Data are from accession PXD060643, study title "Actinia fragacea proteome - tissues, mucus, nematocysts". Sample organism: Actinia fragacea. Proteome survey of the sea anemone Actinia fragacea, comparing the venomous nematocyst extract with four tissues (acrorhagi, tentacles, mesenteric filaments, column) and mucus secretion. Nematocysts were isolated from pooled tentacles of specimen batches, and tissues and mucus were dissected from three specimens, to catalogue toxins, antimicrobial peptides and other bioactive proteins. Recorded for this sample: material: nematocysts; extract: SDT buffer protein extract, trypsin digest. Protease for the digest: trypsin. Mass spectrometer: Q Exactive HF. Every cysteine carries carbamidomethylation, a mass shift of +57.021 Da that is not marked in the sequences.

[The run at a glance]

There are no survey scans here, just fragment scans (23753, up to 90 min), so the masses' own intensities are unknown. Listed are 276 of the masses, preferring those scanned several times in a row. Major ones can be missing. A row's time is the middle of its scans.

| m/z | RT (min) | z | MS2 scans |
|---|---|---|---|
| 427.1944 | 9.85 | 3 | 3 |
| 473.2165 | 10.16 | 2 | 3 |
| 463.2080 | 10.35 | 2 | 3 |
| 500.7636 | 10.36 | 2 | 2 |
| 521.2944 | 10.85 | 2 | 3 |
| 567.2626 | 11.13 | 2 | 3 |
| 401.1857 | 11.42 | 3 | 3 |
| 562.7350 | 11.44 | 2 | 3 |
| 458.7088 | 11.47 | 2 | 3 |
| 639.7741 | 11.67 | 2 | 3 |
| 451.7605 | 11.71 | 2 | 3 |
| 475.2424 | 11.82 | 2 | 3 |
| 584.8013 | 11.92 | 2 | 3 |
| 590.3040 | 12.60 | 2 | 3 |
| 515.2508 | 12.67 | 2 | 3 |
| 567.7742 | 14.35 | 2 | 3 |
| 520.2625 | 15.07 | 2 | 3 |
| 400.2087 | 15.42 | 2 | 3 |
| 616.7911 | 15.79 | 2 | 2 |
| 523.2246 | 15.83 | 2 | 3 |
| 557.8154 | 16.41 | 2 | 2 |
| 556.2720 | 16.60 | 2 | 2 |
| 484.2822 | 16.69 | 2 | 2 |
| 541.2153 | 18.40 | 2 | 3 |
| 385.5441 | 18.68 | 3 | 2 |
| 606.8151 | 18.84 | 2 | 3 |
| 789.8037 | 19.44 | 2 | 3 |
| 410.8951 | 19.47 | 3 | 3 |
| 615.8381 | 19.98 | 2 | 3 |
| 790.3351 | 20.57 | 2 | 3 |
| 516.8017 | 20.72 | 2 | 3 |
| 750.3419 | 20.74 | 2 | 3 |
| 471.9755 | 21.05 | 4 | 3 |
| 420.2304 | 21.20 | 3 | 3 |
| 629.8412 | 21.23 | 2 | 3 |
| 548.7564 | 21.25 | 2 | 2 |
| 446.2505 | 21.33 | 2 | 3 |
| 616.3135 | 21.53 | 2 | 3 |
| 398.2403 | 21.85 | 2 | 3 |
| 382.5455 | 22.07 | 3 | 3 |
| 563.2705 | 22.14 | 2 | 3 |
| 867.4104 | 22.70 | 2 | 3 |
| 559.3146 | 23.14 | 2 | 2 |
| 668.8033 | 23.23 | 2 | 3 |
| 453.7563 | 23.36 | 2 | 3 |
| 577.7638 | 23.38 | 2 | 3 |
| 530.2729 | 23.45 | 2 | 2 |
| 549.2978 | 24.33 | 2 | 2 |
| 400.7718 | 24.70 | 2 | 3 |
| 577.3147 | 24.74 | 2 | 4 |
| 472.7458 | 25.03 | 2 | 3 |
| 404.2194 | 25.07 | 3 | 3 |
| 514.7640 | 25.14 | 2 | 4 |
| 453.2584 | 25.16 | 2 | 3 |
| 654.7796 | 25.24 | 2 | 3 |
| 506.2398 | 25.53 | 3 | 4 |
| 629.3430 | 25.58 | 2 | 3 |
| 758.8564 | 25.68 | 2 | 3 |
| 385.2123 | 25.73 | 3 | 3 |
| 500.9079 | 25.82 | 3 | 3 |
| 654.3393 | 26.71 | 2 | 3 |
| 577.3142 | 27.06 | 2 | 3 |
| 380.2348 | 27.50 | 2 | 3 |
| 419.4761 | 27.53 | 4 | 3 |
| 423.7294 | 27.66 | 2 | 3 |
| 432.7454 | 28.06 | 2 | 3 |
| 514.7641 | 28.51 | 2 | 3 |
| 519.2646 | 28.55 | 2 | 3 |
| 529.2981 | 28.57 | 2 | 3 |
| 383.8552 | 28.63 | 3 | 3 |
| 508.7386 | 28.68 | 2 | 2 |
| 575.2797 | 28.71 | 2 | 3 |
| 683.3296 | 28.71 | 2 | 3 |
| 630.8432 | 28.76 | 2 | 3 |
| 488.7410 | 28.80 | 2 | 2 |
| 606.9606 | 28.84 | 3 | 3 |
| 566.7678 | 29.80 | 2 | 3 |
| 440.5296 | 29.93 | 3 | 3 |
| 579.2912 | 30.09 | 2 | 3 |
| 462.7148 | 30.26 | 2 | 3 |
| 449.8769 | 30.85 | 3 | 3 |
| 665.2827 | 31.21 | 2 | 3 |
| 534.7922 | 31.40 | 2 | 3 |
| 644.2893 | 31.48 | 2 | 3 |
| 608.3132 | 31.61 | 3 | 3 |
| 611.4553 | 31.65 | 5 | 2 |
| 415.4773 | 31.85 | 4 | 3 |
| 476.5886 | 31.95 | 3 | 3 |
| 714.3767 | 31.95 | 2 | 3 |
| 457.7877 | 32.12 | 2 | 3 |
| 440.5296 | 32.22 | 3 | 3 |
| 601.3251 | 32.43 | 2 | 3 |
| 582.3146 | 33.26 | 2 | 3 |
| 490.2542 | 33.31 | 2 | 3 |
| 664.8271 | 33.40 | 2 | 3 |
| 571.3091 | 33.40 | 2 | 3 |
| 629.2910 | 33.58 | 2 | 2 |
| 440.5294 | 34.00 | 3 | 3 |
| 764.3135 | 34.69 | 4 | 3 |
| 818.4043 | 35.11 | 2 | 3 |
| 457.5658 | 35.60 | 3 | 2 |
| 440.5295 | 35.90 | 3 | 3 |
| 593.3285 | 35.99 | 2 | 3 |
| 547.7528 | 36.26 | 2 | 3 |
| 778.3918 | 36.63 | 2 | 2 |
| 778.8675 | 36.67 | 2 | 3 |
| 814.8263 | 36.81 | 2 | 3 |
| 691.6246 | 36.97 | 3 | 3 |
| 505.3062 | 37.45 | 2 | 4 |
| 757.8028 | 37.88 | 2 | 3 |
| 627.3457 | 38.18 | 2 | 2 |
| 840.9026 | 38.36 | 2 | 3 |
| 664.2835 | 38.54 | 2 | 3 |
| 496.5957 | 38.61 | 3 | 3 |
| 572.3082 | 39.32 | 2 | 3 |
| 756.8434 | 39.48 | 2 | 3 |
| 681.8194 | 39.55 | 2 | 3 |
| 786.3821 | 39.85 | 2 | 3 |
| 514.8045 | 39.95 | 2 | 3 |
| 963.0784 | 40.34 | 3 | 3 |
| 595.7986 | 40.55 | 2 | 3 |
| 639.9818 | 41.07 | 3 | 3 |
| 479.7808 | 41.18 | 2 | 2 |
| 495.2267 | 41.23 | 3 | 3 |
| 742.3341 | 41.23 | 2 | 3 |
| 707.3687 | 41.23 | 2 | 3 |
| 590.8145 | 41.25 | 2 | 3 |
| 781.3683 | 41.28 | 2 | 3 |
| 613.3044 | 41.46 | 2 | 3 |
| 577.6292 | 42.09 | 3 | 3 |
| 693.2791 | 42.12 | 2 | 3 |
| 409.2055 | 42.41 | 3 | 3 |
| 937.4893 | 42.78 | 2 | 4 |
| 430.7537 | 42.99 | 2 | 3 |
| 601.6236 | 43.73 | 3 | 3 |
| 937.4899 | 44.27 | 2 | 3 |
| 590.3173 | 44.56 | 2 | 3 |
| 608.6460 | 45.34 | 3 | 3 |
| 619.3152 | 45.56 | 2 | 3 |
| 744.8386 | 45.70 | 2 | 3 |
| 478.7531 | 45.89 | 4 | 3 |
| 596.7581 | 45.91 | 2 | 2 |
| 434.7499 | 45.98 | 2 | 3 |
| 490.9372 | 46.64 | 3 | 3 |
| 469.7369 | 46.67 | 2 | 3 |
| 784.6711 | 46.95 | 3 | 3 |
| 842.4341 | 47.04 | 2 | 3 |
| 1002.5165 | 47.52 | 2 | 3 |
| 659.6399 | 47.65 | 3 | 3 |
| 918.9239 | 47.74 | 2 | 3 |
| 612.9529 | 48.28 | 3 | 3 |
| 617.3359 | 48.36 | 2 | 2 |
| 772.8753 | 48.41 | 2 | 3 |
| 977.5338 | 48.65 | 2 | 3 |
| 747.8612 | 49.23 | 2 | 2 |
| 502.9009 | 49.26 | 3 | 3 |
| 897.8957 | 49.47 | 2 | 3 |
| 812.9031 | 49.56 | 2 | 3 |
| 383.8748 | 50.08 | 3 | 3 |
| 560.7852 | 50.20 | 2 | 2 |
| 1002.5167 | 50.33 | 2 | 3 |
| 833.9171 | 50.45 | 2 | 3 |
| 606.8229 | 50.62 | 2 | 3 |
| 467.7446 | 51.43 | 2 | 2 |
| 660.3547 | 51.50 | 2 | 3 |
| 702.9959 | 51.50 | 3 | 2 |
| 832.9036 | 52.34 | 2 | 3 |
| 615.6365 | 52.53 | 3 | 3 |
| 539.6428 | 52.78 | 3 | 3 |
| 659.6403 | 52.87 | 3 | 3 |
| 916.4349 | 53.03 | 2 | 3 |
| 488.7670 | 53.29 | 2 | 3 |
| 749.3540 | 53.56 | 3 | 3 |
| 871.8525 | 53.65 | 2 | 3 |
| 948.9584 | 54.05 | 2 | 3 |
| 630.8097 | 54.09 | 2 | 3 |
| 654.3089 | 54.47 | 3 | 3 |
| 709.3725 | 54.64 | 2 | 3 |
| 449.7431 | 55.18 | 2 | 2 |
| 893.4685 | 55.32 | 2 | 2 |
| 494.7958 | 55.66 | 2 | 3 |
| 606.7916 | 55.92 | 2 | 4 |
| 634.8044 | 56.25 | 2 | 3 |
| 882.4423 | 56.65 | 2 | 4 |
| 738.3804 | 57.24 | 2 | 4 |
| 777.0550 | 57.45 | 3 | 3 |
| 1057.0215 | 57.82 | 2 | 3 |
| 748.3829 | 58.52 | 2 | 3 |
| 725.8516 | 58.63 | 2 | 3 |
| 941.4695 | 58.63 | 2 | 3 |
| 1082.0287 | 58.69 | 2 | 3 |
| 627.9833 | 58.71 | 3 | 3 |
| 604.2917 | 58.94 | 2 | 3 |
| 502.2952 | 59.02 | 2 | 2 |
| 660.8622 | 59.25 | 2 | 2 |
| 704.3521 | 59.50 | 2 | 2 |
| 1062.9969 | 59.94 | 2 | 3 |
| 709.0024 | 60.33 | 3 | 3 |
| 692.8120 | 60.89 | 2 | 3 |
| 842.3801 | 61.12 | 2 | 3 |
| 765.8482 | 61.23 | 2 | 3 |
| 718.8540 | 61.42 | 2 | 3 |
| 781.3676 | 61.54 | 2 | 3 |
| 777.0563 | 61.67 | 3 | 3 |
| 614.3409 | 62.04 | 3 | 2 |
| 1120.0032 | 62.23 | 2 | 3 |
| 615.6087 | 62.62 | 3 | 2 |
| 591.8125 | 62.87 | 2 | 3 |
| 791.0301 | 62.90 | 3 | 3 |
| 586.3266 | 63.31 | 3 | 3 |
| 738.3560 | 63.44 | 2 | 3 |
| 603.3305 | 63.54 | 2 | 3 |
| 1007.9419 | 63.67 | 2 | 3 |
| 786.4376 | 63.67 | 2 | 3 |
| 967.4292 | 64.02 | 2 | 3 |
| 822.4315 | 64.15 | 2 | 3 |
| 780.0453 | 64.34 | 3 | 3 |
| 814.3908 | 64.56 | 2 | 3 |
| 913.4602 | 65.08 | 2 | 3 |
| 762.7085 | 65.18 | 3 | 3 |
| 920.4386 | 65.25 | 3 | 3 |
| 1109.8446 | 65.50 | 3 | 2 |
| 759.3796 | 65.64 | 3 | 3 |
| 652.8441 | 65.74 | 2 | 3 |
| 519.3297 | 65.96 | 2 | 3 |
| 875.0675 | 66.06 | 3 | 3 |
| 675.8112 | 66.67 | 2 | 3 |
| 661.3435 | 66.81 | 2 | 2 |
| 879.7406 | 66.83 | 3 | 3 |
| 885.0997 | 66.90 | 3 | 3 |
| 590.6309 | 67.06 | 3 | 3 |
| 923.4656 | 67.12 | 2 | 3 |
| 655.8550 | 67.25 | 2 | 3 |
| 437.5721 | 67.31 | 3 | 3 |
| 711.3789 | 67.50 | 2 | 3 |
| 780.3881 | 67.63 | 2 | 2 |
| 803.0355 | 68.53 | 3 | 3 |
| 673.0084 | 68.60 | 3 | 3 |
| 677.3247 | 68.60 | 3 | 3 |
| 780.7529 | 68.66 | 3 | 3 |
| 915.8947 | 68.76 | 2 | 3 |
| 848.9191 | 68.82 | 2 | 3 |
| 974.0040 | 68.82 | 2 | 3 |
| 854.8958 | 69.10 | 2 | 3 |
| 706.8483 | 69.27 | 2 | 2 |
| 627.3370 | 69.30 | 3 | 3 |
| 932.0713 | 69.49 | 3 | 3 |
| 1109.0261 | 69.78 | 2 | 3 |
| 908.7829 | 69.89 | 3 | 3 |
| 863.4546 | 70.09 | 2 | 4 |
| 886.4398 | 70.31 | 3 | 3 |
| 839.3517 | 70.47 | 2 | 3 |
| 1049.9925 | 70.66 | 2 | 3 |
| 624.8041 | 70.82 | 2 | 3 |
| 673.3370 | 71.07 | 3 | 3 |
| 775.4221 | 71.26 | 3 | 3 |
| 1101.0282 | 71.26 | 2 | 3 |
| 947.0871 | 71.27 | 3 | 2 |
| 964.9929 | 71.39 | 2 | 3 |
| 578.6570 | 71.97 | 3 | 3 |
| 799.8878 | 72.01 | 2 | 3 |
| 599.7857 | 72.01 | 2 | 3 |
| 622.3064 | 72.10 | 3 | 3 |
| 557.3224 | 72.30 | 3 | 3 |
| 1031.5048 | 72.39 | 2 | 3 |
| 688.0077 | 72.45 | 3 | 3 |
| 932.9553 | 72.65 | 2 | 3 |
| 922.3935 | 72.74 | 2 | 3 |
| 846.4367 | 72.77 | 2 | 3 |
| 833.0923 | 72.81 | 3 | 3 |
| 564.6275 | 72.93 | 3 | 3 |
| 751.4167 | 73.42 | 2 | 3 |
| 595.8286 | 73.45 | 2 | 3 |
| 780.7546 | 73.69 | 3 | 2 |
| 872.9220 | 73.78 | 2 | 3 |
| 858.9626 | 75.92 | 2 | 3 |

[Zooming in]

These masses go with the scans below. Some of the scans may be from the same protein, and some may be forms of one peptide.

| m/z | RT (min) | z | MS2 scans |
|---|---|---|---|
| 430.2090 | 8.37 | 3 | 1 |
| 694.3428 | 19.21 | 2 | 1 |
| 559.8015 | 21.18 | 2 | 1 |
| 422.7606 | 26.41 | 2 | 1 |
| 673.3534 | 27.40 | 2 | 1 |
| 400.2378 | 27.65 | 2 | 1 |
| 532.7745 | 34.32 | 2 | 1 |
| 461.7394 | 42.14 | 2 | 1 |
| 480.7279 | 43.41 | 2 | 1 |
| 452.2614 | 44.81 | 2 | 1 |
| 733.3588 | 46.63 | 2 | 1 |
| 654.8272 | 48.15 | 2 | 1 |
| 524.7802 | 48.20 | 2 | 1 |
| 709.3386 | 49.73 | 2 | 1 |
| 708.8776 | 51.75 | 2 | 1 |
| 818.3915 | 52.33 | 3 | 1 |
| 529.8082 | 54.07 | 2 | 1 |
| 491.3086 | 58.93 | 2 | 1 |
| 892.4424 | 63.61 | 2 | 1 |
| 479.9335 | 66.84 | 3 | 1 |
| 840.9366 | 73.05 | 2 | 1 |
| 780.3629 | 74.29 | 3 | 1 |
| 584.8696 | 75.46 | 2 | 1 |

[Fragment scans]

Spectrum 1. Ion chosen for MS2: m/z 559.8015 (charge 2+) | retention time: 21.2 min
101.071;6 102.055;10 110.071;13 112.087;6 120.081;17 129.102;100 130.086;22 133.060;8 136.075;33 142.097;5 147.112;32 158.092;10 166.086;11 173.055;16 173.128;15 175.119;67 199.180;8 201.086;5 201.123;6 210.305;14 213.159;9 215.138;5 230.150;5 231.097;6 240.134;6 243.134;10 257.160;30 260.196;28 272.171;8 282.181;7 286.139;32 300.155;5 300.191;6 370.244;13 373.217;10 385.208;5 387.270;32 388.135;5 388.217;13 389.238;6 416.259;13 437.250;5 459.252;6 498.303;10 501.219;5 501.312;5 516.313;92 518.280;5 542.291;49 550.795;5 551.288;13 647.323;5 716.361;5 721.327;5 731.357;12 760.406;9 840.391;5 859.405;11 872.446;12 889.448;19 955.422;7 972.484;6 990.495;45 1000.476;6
Fragment annotation:
y1 +K 147.112
y2 +L 260.196
y3 +E 389.238
y4 +E 518.280
y5 +E 647.323
y6 +L 760.406
y7 +E 889.448
y8 +T 990.495
b2 +KT 230.150
b7 859.405
b8 +L 972.484
y1-H2O 129.102
y1-NH3 130.086
precursor-H2O^2+ 550.795
precursor-NH3^2+ 551.288
internal EEE 388.135
internal ELEE 501.219
Imm-E 102.055
Likeliest peptide: KTELEEELK
Chance of being right: 99%

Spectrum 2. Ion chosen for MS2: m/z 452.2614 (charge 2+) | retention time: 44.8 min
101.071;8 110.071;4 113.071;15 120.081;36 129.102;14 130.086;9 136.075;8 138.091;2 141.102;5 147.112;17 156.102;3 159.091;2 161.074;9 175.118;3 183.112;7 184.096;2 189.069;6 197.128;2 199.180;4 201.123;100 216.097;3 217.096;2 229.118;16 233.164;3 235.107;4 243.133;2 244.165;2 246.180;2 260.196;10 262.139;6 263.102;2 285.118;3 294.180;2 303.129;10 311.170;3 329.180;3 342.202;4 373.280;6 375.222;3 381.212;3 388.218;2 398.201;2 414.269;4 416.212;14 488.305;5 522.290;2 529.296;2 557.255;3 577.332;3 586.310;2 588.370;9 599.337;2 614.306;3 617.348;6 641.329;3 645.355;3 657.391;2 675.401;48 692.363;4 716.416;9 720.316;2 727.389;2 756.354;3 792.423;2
Fragment annotation:
y1 +K 147.112
y2 +D 262.139
y3 +I 375.222
y4 +L 488.305
b2 +TV 201.123
b3 +Q 329.180
b4 +S 416.212
b5 +L 529.296
y1-H2O 129.102
y1-NH3 130.086
b2-H2O 183.112
b3-H2O 311.170
b4-H2O 398.201
a4 388.218
internal LID 342.202
Imm-Q 101.071
Likeliest peptide: TVQSLIDK
Chance of being right: 85%
Runners-up: DLSSQLLK, probability 10%
The fragments do not clearly separate these candidates.

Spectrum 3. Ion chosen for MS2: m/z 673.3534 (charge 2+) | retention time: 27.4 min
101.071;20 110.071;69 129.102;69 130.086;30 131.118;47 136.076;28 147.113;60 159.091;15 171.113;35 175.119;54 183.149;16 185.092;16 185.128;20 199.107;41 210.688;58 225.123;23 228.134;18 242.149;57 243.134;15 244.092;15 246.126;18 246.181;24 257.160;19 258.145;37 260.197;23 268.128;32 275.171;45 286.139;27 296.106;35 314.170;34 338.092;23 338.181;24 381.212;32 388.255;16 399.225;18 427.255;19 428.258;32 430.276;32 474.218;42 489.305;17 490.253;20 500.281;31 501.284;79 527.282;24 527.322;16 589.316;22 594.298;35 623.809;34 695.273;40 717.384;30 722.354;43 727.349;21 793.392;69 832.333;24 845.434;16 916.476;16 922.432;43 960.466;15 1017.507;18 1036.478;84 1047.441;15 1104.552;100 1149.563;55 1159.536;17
Fragment annotation:
y1 +K 147.113
y2 +L 260.197
y4 +DD 490.253
y5 +V 589.316
y6 +Q 717.384
y7 +Q 845.434
y8 +A 916.476
y9 +T 1017.507
y10 +S 1104.552
b2 +LQ 242.149
y1-H2O 129.102
y1-NH3 130.086
b2-NH3 225.123
Imm-Q 101.071
Likeliest peptide: LQSTAQQVDDLK
Chance of being right: 99%
Another precursor seems to contribute: TPLNEAQANYAR/2 at m/z 674.34, with y1 175.119, b2 199.107, y5 594.298, y6 722.354, y7 793.392, y8 922.432, y9 1036.478, y10 1149.563

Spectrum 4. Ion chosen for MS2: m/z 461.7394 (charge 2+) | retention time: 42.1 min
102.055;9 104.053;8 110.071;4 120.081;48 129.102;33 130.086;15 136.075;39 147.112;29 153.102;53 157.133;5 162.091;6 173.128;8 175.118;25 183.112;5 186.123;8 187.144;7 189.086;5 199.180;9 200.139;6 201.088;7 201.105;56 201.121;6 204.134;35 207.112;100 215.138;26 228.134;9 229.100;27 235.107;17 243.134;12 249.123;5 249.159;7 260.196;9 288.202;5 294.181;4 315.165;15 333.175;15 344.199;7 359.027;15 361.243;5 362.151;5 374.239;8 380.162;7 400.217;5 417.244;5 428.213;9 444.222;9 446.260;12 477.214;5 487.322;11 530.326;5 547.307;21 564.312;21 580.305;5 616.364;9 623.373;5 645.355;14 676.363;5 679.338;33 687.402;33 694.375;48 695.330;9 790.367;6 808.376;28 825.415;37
Fragment annotation:
y1 +K 147.112
y2 +G 204.134
y3 +E 333.175
y4 +L 446.260
y5 +T 547.307
y6 +F 694.375
y7 +M 825.415
b2 +PM 229.100
b4 +FT 477.214
y1-H2O 129.102
y1-NH3 130.086
y2-H2O 186.123
y3-H2O 315.165
y6-H2O 676.363
a2 201.105
internal MFT-H2O 362.151
internal MFT 380.162
Imm-E 102.055
Imm-M 104.053
Imm-F 120.081
Likeliest peptide: PMFTLEGK
Chance of being right: 99%

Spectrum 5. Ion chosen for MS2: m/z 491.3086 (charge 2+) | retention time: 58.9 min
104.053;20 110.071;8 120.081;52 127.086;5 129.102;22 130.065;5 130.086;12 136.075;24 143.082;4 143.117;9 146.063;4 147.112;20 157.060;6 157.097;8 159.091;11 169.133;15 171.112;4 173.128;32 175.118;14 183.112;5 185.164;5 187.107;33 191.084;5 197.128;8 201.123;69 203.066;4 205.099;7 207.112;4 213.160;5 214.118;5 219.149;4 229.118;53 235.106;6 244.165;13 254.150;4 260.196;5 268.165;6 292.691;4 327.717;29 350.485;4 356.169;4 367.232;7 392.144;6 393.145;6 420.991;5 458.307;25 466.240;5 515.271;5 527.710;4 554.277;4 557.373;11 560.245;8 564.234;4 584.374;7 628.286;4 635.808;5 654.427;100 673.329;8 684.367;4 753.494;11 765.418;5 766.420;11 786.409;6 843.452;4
Fragment annotation:
y1 +R 175.118
y4 +AVL 458.307
y5 +V 557.373
y6 +P 654.427
y6^2+ 327.717
y7 +V 753.494
b2 +DI 229.118
a2 201.123
internal PVA 268.165
internal VPVA 367.232
Likeliest peptide: DIVPVAVLR
Chance of being right: 99%

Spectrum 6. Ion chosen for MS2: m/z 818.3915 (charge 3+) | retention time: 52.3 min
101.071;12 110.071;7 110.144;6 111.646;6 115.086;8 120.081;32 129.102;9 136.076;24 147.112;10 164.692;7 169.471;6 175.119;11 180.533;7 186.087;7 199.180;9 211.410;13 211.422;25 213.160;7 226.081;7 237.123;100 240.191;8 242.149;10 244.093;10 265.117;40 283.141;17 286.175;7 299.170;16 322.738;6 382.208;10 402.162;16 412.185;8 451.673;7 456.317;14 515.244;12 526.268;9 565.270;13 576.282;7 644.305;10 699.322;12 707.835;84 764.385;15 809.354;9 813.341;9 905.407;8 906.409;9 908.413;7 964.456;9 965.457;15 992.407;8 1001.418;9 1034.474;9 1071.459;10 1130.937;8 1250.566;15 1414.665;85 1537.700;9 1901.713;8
Fragment annotation:
y1 +K 147.112
y4 +HNQ 526.268
y7 +SEY 905.407
y12 1414.665
y12^2+ 707.835
y13^2+ +L 764.385
b2 +TY 265.117
b3 +F 412.185
b7 813.341
y1-H2O 129.102
y12-NH3^2+ 699.322
b8-H2O 908.413
a2 237.123
internal NA 186.087
internal EN-H2O 226.081
internal EN 244.093
internal PGQ 283.141
internal NAL 299.170
internal PGQV 382.208
internal SENA 402.162
Imm-Q 101.071
Imm-H 110.071
Imm-F 120.081
Imm-Y 136.076
y7 13C 906.409
Likeliest peptide: TYFSENALLPGQVQSEYHNQK
Chance of being right: 90%

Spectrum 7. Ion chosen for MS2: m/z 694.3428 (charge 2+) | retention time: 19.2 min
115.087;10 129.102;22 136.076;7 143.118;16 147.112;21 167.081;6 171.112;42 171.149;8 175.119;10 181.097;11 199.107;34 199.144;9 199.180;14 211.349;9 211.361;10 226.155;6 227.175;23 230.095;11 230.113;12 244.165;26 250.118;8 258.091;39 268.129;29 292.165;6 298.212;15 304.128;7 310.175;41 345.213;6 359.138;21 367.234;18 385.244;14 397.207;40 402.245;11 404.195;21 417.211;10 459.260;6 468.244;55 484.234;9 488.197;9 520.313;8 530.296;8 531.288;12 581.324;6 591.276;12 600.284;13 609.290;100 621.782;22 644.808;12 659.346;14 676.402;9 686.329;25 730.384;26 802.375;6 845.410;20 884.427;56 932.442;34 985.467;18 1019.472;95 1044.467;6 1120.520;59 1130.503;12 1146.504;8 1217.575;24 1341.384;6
Fragment annotation:
y1 +R 175.119
y3 +NI 402.245
y4 +E 531.288
y5 +Q 659.346
y6 +A 730.384
y7 +D 845.410
y8 +S 932.442
y9 +S 1019.472
y10 +T 1120.520
y11 +P 1217.575
y11^2+ 609.290
y12^2+ +A 644.808
b2 +VA 171.112
y11-H2O^2+ 600.284
a2 143.118
internal PTSSD 488.197
Likeliest peptide: VAPTSSDAQENIR
Chance of being right: 99%

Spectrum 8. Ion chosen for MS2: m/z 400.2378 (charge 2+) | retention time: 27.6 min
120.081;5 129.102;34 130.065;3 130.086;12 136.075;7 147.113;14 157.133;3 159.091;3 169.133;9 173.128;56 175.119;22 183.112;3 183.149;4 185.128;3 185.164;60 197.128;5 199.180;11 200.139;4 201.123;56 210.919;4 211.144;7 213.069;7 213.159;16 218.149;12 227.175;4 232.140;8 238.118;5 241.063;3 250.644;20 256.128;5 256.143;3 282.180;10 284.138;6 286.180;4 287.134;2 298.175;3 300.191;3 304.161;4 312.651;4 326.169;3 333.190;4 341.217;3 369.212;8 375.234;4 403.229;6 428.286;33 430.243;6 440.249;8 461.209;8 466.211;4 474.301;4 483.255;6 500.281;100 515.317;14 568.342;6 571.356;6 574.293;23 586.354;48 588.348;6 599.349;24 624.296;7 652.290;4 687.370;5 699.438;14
Fragment annotation:
y1 +R 175.119
y2 +E 304.161
y3 +V 403.229
y4 +P 500.281
y4^2+ 250.644
y5 +V 599.349
b2 +SL 201.123
b3 +V 300.191
y2-NH3 287.134
y4-NH3 483.255
b2-H2O 183.112
b3-H2O 282.180
a2 173.128
internal PVE 326.169
Likeliest peptide: SLVPVER
Chance of being right: 75%
Runners-up: anything else, probability 25%
Another precursor seems to contribute: VLASPLAK/2 at m/z 399.76, with y1 147.113, b2 213.159, y2 218.149, y4 428.286, y5 515.317, y6 586.354, y7 699.438

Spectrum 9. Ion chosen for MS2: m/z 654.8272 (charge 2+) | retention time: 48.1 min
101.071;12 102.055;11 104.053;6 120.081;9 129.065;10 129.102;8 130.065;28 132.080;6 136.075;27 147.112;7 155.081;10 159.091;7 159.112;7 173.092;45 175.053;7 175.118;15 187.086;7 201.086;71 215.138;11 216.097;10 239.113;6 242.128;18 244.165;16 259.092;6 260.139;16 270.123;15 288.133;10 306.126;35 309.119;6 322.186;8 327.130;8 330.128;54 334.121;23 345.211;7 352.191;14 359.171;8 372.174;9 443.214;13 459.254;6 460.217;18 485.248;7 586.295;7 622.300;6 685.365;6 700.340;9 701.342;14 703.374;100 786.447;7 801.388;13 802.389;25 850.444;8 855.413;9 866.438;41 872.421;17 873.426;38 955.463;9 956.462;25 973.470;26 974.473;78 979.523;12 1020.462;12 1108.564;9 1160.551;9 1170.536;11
Fragment annotation:
y1 +K 147.112
y2 +P 244.165
y3 +T 345.211
y4 +N 459.254
y6 +PF 703.374
y6^2+ 352.191
y7 +Y 866.438
y8 +L 979.523
y9 +E 1108.564
b2 +AE 201.086
b3 +E 330.128
b4 +L 443.214
y1-H2O 129.102
y6-H2O 685.365
a2 173.092
internal PFN 359.171
internal EEL 372.174
Imm-E 102.055
Imm-F 120.081
Imm-Y 136.075
Likeliest peptide: AEELYPFNTPK
Chance of being right: 99%
Another precursor seems to contribute: TWTAM[Oxidation]NTYFR/2 at m/z 653.80, with y1 175.118, b2 288.133, y2 322.186, b4 460.217, y3 485.248, y4 586.295, y5 700.340

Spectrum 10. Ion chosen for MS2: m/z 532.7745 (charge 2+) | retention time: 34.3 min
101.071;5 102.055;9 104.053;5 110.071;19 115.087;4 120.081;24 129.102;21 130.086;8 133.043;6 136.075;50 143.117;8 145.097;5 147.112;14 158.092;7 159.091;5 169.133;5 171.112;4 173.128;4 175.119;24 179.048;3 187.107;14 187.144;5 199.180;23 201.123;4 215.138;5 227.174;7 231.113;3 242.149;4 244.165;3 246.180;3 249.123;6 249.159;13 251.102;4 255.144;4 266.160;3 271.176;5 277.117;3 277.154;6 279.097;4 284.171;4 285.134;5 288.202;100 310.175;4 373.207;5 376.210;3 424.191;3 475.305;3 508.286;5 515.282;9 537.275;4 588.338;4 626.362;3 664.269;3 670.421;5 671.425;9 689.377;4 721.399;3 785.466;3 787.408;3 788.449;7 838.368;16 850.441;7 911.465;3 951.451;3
Fragment annotation:
y1 +K 147.112
y2 +H 284.171
y6 838.368
y7 +L 951.451
b2 +LL 227.174
y1-H2O 129.102
y1-NH3 130.086
y2-H2O 266.160
a2 199.180
Imm-E 102.055
Imm-H 110.071
Imm-F 120.081
Imm-Y 136.075
Likeliest peptide: LLYEDFHK
Chance of being right: 95%

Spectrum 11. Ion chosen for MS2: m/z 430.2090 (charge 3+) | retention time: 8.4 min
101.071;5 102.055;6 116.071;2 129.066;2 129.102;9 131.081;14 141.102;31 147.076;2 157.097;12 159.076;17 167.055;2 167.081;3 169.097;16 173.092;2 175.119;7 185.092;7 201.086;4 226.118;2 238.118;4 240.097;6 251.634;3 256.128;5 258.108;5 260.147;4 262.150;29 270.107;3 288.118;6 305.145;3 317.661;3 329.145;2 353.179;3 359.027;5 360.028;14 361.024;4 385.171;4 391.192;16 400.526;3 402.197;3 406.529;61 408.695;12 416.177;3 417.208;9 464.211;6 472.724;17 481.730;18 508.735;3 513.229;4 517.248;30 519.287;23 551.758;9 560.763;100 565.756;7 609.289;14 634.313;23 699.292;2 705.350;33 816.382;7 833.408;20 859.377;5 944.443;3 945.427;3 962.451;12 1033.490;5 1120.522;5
Fragment annotation:
y1 +R 175.119
y2 +S 262.150
y3 +E 391.192
y4 +K 519.287
y4^2+ 260.147
y5 +D 634.313
y5^2+ 317.661
y6 +A 705.350
y6^2+ 353.179
y7 +Q 833.408
y7^2+ 417.208
y8 +E 962.451
y8^2+ 481.730
y9 +A 1033.490
y9^2+ 517.248
y10 +S 1120.522
y10^2+ 560.763
y11^2+ +P 609.289
y11^3+ 406.529
b2 +AP 169.097
b3 +S 256.128
y4-NH3^2+ 251.634
y7-NH3 816.382
y7-NH3^2+ 408.695
y8-H2O 944.443
y8-NH3 945.427
y8-H2O^2+ 472.724
y9-NH3^2+ 508.735
y10-H2O^2+ 551.758
b3-H2O 238.118
a2 141.102
internal SA-CO 131.081
internal PS-CO 157.097
internal SA 159.076
internal PS-H2O 167.081
internal AE-CO 173.092
internal PS 185.092
internal AE 201.086
internal EQ-H2O 240.097
internal EQ 258.108
internal SAE-H2O 270.107
internal SAE 288.118
internal AEQ 329.145
internal PSAE 385.171
internal SAEQ 416.177
internal PSAEQ 513.229
Imm-Q 101.071
Imm-E 102.055
Likeliest peptide: APSAEQADKESR
Chance of being right: 99%

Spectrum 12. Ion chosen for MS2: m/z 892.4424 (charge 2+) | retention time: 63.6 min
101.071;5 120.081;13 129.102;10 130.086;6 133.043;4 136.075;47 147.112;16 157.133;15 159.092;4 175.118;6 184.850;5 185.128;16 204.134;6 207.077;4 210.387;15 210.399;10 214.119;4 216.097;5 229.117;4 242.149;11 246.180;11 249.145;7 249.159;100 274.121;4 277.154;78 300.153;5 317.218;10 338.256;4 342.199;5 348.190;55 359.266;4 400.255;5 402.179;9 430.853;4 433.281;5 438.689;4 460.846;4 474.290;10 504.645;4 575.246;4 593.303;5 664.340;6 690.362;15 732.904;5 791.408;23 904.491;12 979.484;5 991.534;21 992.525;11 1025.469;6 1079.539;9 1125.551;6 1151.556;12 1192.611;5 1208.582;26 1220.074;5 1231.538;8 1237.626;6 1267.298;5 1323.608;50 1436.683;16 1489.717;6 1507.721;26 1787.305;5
Fragment annotation:
y1 +K 147.112
y2 +V 246.180
y3 +L 359.266
y4 +D 474.290
y6 +TD 690.362
y7 +T 791.408
y8 +L 904.491
y9 +S 991.534
y10 +C 1151.556
y11 +G 1208.582
y12 +D 1323.608
y13 +L 1436.683
y14 +A 1507.721
b2 +YI 277.154
b3 +A 348.190
y1-H2O 129.102
y1-NH3 130.086
y14-H2O 1489.717
a2 249.159
internal IA-CO 157.133
internal IA 185.128
internal LD 229.117
internal ALD 300.153
Imm-C(cam) 133.043
Imm-Y 136.075
Likeliest peptide: YIALDGCSLTTDDLVK
Chance of being right: 99%

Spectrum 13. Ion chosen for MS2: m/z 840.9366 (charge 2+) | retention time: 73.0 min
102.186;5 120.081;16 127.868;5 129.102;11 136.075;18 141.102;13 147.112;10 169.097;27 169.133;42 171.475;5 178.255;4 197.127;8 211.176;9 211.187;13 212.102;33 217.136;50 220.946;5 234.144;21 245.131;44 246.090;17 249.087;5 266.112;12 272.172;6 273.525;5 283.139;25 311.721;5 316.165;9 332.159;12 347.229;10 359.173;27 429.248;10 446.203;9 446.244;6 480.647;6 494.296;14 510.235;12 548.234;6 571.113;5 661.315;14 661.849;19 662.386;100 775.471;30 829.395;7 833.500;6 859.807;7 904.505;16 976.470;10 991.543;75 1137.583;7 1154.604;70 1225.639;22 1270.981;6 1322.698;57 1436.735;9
Fragment annotation:
y1 +K 147.112
y2 +S 234.144
y3 +L 347.229
y4 +F 494.296
y6 +PA 662.386
y7 +L 775.471
y8 +E 904.505
y9 +S 991.543
y10 +Y 1154.604
y11 +A 1225.639
y12 +P 1322.698
y12^2+ 661.849
y13 +N 1436.735
b2 +LM 245.131
b3 +N 359.173
y1-H2O 129.102
y10-NH3 1137.583
b5-NH3 510.235
a2 217.136
internal PA-CO 141.102
internal PA 169.097
internal NP 212.102
internal MN 246.090
internal NPA 283.139
internal PAF 316.165
internal PAY 332.159
internal LPAF 429.248
internal NPAY 446.203
internal PAYSE 548.234
internal PAYSEL 661.315
Imm-F 120.081
Imm-Y 136.075
Likeliest peptide: LMNPAYSELPAFLSK
Chance of being right: 99%

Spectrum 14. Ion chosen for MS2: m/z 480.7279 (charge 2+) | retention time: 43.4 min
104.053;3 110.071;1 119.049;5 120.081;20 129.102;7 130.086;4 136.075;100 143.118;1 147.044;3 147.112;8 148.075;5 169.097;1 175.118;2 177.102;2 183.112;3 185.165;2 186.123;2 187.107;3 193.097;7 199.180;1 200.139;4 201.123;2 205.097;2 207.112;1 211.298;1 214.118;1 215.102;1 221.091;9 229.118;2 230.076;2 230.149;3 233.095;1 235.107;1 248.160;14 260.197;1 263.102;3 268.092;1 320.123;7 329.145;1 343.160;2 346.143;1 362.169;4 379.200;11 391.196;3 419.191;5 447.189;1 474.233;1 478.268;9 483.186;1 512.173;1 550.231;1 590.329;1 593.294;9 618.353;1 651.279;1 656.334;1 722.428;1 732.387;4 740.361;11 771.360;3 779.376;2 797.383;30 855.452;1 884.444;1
Fragment annotation:
y1 +K 147.112
y2 +T 248.160
y3 +M 379.200
y4 +V 478.268
y5 +D 593.294
y6 +F 740.361
y7 +G 797.383
b2 +YG 221.091
b4 +FD 483.186
y1-H2O 129.102
y1-NH3 130.086
y2-H2O 230.149
y3-NH3 362.169
y7-H2O 779.376
a2 193.097
internal GF-CO 177.102
internal DV-CO 187.107
internal GF 205.097
internal DV 215.102
internal MT 233.095
internal FD-CO 235.107
internal FD 263.102
internal GFD 320.123
internal DVM 346.143
internal GFDV 419.191
internal DVMT 447.189
Imm-M 104.053
Imm-F 120.081
Imm-Y 136.075
Likeliest peptide: YGFDVMTK
Chance of being right: 99%

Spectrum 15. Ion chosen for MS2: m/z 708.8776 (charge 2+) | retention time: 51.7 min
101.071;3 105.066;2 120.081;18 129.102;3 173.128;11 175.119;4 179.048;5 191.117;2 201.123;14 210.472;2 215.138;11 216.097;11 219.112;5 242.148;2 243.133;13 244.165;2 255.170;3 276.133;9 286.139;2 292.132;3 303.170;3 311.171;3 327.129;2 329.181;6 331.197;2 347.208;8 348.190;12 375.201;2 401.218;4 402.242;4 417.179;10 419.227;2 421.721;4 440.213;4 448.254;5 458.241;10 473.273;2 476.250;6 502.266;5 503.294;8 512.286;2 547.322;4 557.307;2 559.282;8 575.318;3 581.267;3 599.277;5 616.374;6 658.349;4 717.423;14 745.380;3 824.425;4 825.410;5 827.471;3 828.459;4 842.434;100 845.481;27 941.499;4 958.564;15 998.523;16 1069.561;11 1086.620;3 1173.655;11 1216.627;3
Fragment annotation:
y2 +PK 244.165
y3 +S 331.197
y5 +GN 502.266
y6 +G 559.282
y7 +V 658.349
y8 +S 745.380
y9 +P 842.434
y9^2+ 421.721
y10 +V 941.499
y11 +G 998.523
y12 +A 1069.561
y13 +F 1216.627
b2 +SL 201.123
b3 +F 348.190
b4 +A 419.227
b5 +G 476.250
b6 +V 575.318
y1-H2O 129.102
y9-H2O 824.425
y9-NH3 825.410
b4-H2O 401.218
b5-H2O 458.241
b6-H2O 557.307
a2 173.128
a5 448.254
a6 547.322
internal FA-CO 191.117
internal FA 219.112
internal FAG 276.133
internal FAGV 375.201
Imm-F 120.081
Likeliest peptide: SLFAGVPSVGGNSPK
Chance of being right: 99%
Another precursor seems to contribute: LESQIQTLTNLR/2 at m/z 708.40, with y1 175.119, b2 243.133, y3 402.242, y4 503.294, y5 616.374, y6 717.423, y7 845.481, y8 958.564, y9 1086.620, y10 1173.655

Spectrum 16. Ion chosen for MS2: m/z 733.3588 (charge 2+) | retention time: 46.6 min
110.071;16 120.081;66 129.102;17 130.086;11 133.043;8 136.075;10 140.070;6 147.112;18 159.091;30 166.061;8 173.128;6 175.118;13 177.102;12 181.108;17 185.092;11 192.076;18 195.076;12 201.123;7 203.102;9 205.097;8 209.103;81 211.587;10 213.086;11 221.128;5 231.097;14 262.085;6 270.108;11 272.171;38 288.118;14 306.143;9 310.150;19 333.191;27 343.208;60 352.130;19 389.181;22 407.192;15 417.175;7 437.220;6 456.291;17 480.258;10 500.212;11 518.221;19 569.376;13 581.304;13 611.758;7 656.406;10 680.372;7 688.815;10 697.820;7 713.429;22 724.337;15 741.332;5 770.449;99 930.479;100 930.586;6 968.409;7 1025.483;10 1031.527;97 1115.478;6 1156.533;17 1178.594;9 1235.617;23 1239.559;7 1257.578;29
Fragment annotation:
y1 +R 175.118
y2 +P 272.171
y3 +A 343.208
y4 +I 456.291
y5 +L 569.376
y6 +S 656.406
y7 +G 713.429
y8 +G 770.449
y9 +C 930.479
y10 +T 1031.527
y11 +F 1178.594
y12 +G 1235.617
b2 +ET 231.097
b3 +G 288.118
b2-H2O 213.086
b3-H2O 270.108
b4-H2O 417.175
b5-H2O 518.221
a2 203.102
internal SL-CO 173.128
internal GF-CO 177.102
internal SL 201.123
internal GF 205.097
internal TC 262.085
internal TGF 306.143
internal TGFT 407.192
Imm-F 120.081
Imm-C(cam) 133.043
Likeliest peptide: ETGFTCGGSLIAPR
Chance of being right: 99%

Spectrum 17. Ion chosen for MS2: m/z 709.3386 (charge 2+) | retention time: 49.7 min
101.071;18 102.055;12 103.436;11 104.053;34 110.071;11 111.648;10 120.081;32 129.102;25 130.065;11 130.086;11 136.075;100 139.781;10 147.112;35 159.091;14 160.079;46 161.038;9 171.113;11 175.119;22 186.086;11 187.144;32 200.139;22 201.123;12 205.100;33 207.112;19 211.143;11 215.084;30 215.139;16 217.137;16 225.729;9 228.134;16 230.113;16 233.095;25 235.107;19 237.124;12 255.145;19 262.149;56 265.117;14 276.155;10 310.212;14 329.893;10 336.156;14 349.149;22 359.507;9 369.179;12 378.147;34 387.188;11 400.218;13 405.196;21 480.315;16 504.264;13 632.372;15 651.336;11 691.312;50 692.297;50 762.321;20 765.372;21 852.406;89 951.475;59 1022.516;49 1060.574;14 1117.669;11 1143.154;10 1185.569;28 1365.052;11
Fragment annotation:
y1 +K 147.112
y2 +E 276.155
y3 +E 405.196
y4 +V 504.264
y5 +F 651.336
y6 +N 765.372
y7 +S 852.406
y8 +V 951.475
y9 +A 1022.516
y10 +Y 1185.569
b2 +MT 233.095
y1-H2O 129.102
y1-NH3 130.086
y3-H2O 387.188
b2-H2O 215.084
b3-H2O 378.147
a2 205.100
internal AV 171.113
internal YA-CO 207.112
internal YA 235.107
internal TY-CO 237.124
internal TY 265.117
internal TYA 336.156
internal SNF 349.149
Imm-E 102.055
Imm-M 104.053
Imm-F 120.081
Imm-Y 136.075
Likeliest peptide: MTYAVSNFVEEK
Chance of being right: 99%

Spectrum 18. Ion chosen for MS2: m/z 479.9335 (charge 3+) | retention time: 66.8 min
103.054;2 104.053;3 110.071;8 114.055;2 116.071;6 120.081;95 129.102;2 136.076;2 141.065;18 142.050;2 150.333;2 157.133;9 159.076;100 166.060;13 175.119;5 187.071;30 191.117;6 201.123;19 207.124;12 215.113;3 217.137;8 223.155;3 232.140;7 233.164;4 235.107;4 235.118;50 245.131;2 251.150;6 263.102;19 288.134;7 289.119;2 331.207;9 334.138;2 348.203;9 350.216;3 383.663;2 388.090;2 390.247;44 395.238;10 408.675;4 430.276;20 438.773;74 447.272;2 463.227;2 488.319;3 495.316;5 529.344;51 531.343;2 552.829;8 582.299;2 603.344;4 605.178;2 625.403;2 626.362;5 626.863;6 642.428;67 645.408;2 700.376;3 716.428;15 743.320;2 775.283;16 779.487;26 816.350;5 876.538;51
Fragment annotation:
y1 +R 175.119
y2 +G 232.140
y3 +V 331.207
y4 +V 430.276
y5 +V 529.344
y6 +L 642.428
y7 +H 779.487
y7^2+ 390.247
y8 +P 876.538
y8^2+ 438.773
y9^2+ +I 495.316
y10^2+ +D 552.829
y11^2+ +F 626.362
b2 +DA 187.071
b3 +F 334.138
y2-NH3 215.113
y6-NH3 625.403
a2 159.076
internal PH-CO 207.124
internal HL-CO 223.155
internal FD-CO 235.107
internal PH 235.118
internal HL 251.150
internal FD 263.102
internal IPH 348.203
internal HLV 350.216
internal PHLV 447.272
internal DIPH 463.227
internal PHLVVV 645.408
Imm-H 110.071
Imm-F 120.081
y11^2+ 13C 626.863
Likeliest peptide: DAFDIPHLVVVGR
Chance of being right: 99%

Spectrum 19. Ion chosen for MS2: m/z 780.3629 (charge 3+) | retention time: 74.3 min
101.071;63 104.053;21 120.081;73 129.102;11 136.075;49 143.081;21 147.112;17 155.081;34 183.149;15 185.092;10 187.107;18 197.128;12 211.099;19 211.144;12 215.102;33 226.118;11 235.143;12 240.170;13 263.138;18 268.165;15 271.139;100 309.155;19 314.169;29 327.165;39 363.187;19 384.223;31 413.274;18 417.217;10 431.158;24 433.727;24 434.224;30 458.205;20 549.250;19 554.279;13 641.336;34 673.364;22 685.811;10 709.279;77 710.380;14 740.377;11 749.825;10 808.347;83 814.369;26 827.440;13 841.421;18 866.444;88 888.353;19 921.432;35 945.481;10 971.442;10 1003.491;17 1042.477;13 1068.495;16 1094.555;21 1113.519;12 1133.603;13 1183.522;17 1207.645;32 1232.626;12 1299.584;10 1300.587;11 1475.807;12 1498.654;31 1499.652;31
Fragment annotation:
y1 +K 147.112
y3 +SE 363.187
y4 +A 434.224
y5 +D 549.250
y6 +C 709.279
y7 +V 808.347
y8 +L 921.432
y9 +F 1068.495
y10 +D 1183.522
y13 +PSM 1498.654
y13^2+ 749.825
b2 +AA 143.081
b3 +Q 271.139
b4 +I 384.223
b7 +PTQ 710.380
b8 +M 841.421
y1-H2O 129.102
internal PTQ-H2O 309.155
internal PTQ 327.165
internal PSMD 431.158
internal PTQM 458.205
Imm-Q 101.071
Imm-M 104.053
Imm-F 120.081
y13 13C 1499.652
Likeliest peptide: AAQIPTQMPSMDFLVCDASEK
Chance of being right: 99%

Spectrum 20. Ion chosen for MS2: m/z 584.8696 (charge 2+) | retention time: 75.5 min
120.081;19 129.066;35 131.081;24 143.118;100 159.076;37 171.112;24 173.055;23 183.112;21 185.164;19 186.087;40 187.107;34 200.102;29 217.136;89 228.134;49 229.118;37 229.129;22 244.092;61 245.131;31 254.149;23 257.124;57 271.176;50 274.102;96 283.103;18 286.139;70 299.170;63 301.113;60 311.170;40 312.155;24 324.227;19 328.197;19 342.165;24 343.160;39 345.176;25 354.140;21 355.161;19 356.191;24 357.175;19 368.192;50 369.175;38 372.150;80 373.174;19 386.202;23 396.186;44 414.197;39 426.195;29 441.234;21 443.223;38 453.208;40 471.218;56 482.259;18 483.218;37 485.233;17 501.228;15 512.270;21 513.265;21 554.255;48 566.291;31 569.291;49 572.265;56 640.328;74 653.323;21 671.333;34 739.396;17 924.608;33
Fragment annotation:
y8 924.608
b2 +MI 245.131
a2 217.136
Likeliest peptide: MIVEIPLLIK
Chance of being right: 60%
Runners-up: anything else, probability 40%

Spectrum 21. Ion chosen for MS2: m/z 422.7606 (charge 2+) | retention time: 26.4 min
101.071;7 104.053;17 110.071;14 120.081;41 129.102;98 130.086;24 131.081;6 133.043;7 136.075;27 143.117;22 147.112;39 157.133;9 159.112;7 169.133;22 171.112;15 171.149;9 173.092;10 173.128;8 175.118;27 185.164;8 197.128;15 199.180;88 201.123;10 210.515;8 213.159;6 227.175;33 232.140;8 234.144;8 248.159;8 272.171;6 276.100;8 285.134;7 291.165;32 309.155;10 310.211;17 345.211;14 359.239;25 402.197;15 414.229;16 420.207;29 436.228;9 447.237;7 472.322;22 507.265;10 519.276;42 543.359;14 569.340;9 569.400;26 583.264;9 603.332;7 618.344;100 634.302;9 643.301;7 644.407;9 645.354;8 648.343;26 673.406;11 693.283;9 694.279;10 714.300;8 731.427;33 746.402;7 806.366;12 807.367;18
Fragment annotation:
y1 +K 147.112
y2 +S 234.144
y3 +G 291.165
y4 +E 420.207
y5 +V 519.276
y6 +V 618.344
y7 +L 731.427
b2 +LL 227.175
y1-H2O 129.102
y1-NH3 130.086
y4-H2O 402.197
a2 199.180
Likeliest peptide: LLVVEGSK
Chance of being right: 99%

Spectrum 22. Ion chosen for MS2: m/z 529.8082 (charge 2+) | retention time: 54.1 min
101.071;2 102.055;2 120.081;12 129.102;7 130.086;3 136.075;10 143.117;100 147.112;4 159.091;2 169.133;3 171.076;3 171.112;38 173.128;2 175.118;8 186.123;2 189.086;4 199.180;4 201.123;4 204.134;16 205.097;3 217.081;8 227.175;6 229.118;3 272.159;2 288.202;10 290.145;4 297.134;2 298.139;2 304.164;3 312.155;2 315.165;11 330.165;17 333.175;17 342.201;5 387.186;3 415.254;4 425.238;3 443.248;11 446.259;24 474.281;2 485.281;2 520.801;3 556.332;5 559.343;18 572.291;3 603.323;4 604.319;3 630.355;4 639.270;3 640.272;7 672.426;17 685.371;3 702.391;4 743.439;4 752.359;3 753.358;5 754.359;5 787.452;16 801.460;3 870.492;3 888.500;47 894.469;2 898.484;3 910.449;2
Fragment annotation:
y1 +K 147.112
y2 +G 204.134
y3 +E 333.175
y4 +L 446.259
y5 +L 559.343
y6 +L 672.426
y7 +D 787.452
y8 +T 888.500
b2 +AV 171.112
b3 +T 272.159
b4 +D 387.186
y1-H2O 129.102
y1-NH3 130.086
y2-H2O 186.123
y3-H2O 315.165
y8-H2O 870.492
y9-H2O^2+ 485.281
a2 143.117
precursor-H2O^2+ 520.801
internal VT-CO 173.128
internal TD-CO 189.086
internal LL-CO 199.180
internal VT 201.123
internal TD 217.081
internal LL 227.175
internal DL 229.118
internal TDL-H2O 312.155
internal TDL 330.165
internal DLL 342.201
internal TDLL 443.248
Imm-E 102.055
Likeliest peptide: AVTDLLLEGK
Chance of being right: 99%

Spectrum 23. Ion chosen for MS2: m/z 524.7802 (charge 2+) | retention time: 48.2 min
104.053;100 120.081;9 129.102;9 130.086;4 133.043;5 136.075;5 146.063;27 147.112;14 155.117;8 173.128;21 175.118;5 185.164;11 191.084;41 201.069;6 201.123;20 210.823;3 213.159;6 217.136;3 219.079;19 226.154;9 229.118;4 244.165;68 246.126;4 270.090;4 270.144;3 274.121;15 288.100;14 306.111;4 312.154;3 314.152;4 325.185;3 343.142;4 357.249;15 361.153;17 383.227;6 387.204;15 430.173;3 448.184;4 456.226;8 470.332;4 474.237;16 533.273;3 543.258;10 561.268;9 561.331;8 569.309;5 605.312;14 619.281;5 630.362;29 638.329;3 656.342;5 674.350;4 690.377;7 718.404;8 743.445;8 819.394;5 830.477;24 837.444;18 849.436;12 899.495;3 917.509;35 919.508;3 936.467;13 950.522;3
Fragment annotation: -
Likeliest peptide: no reliable match

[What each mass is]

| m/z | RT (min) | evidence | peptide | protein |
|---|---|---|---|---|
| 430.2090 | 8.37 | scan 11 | APSAEQADKESR | Asparagine synthetase [glutamine-hydrolyzing] (A0A6P8IIX7) |
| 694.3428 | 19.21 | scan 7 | VAPTSSDAQENIR | Asparagine synthetase [glutamine-hydrolyzing] (A0A6P8IIX7) |
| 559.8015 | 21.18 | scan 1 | KTELEEELK | Dynamin-related protein DNM1-like (A0A6P8I472) |
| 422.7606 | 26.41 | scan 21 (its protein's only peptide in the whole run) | LLVVEGSK | CAAX prenyl protease (A0A6P8IKY4) (rests on one peptide) |
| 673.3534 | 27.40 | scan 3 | LQSTAQQVDDLK | LOW QUALITY PROTEIN: dynein beta chain, ciliary-like (A0A6P8HER0) |
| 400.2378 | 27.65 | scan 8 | SLVPVER (uncertain) | Asparagine synthetase [glutamine-hydrolyzing] (A0A6P8IIX7), if the peptide is right |
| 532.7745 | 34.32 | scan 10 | LLYEDFHK | Dynamin-related protein DNM1-like (A0A6P8I472) |
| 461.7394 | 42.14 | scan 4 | PMFTLEGK | Asparagine synthetase [glutamine-hydrolyzing] (A0A6P8IIX7) |
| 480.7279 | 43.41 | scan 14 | YGFDVMTK | Asparagine synthetase [glutamine-hydrolyzing] (A0A6P8IIX7) |
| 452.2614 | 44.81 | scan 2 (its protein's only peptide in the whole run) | TVQSLIDK | Uncharacterized protein LOC116307834 (A0A6P8J886) (rests on one peptide) |
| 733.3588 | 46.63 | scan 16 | ETGFTCGGSLIAPR | Chymotrypsin-like elastase family member 2A (A0A6P8JAL1) |
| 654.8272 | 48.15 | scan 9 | AEELYPFNTPK | Asparagine synthetase [glutamine-hydrolyzing] (A0A6P8IIX7) |
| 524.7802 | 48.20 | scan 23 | unknown | - |
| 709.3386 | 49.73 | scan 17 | MTYAVSNFVEEK | LOW QUALITY PROTEIN: dynein beta chain, ciliary-like (A0A6P8HER0) |
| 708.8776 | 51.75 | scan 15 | SLFAGVPSVGGNSPK | Surfeit locus protein 4 homolog (A0A6P8HYG9) |
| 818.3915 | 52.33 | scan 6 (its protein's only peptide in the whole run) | TYFSENALLPGQVQSEYHNQK | Glycosylphosphatidylinositol anchor attachment 1 protein-like isoform X1 (A0A6P8HJ10) (rests on one peptide) |
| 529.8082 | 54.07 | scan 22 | AVTDLLLEGK | Histidine ammonia-lyase (A0A6P8IIF0) |
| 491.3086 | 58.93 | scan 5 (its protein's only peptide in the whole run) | DIVPVAVLR | Uncharacterized protein LOC116303790 (A0A6P8IQA1) (rests on one peptide) |
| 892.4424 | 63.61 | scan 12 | YIALDGCSLTTDDLVK | Histidine ammonia-lyase (A0A6P8IIF0) |
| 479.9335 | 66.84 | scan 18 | DAFDIPHLVVVGR | Dynamin-related protein DNM1-like (A0A6P8I472) |
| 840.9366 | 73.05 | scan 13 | LMNPAYSELPAFLSK | Histidine ammonia-lyase (A0A6P8IIF0) |
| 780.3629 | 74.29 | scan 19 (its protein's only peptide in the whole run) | AAQIPTQMPSMDFLVCDASEK | Sortilin-related receptor (A0A6P8HVN8) (rests on one peptide) |
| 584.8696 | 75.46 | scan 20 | MIVEIPLLIK (uncertain) | Dynamin-related protein DNM1-like (A0A6P8I472), if the peptide is right |

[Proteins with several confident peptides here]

- Scans 1, 10 and 18: 3 peptides of Dynamin-related protein DNM1-like (LOC116298052, A0A6P8I472, Actinia tenebrosa). These scans cover residues 40-52, 333-341 and 439-446 of its 708 residues. Scan 20 may belong here too.
- Scans 3 and 17: 2 peptides of LOW QUALITY PROTEIN: dynein beta chain, ciliary-like (LOC116291215, A0A6P8HER0, Actinia tenebrosa). These scans cover residues 3047-3058 and 3832-3843 of its 4456 residues.
- Scans 4, 7, 9, 11 and 14: 5 peptides of Asparagine synthetase [glutamine-hydrolyzing] (LOC116301825, A0A6P8IIX7, Actinia tenebrosa). These scans cover residues 87-94, 143-150, 222-234, 378-389 and 501-511 of its 556 residues. Scan 8 may belong here too.
- Scans 12, 13 and 22: 3 peptides of Histidine ammonia-lyase (LOC116301405, A0A6P8IIF0, Actinia tenebrosa). These scans cover residues 117-132, 479-493 and 607-616 of its 669 residues.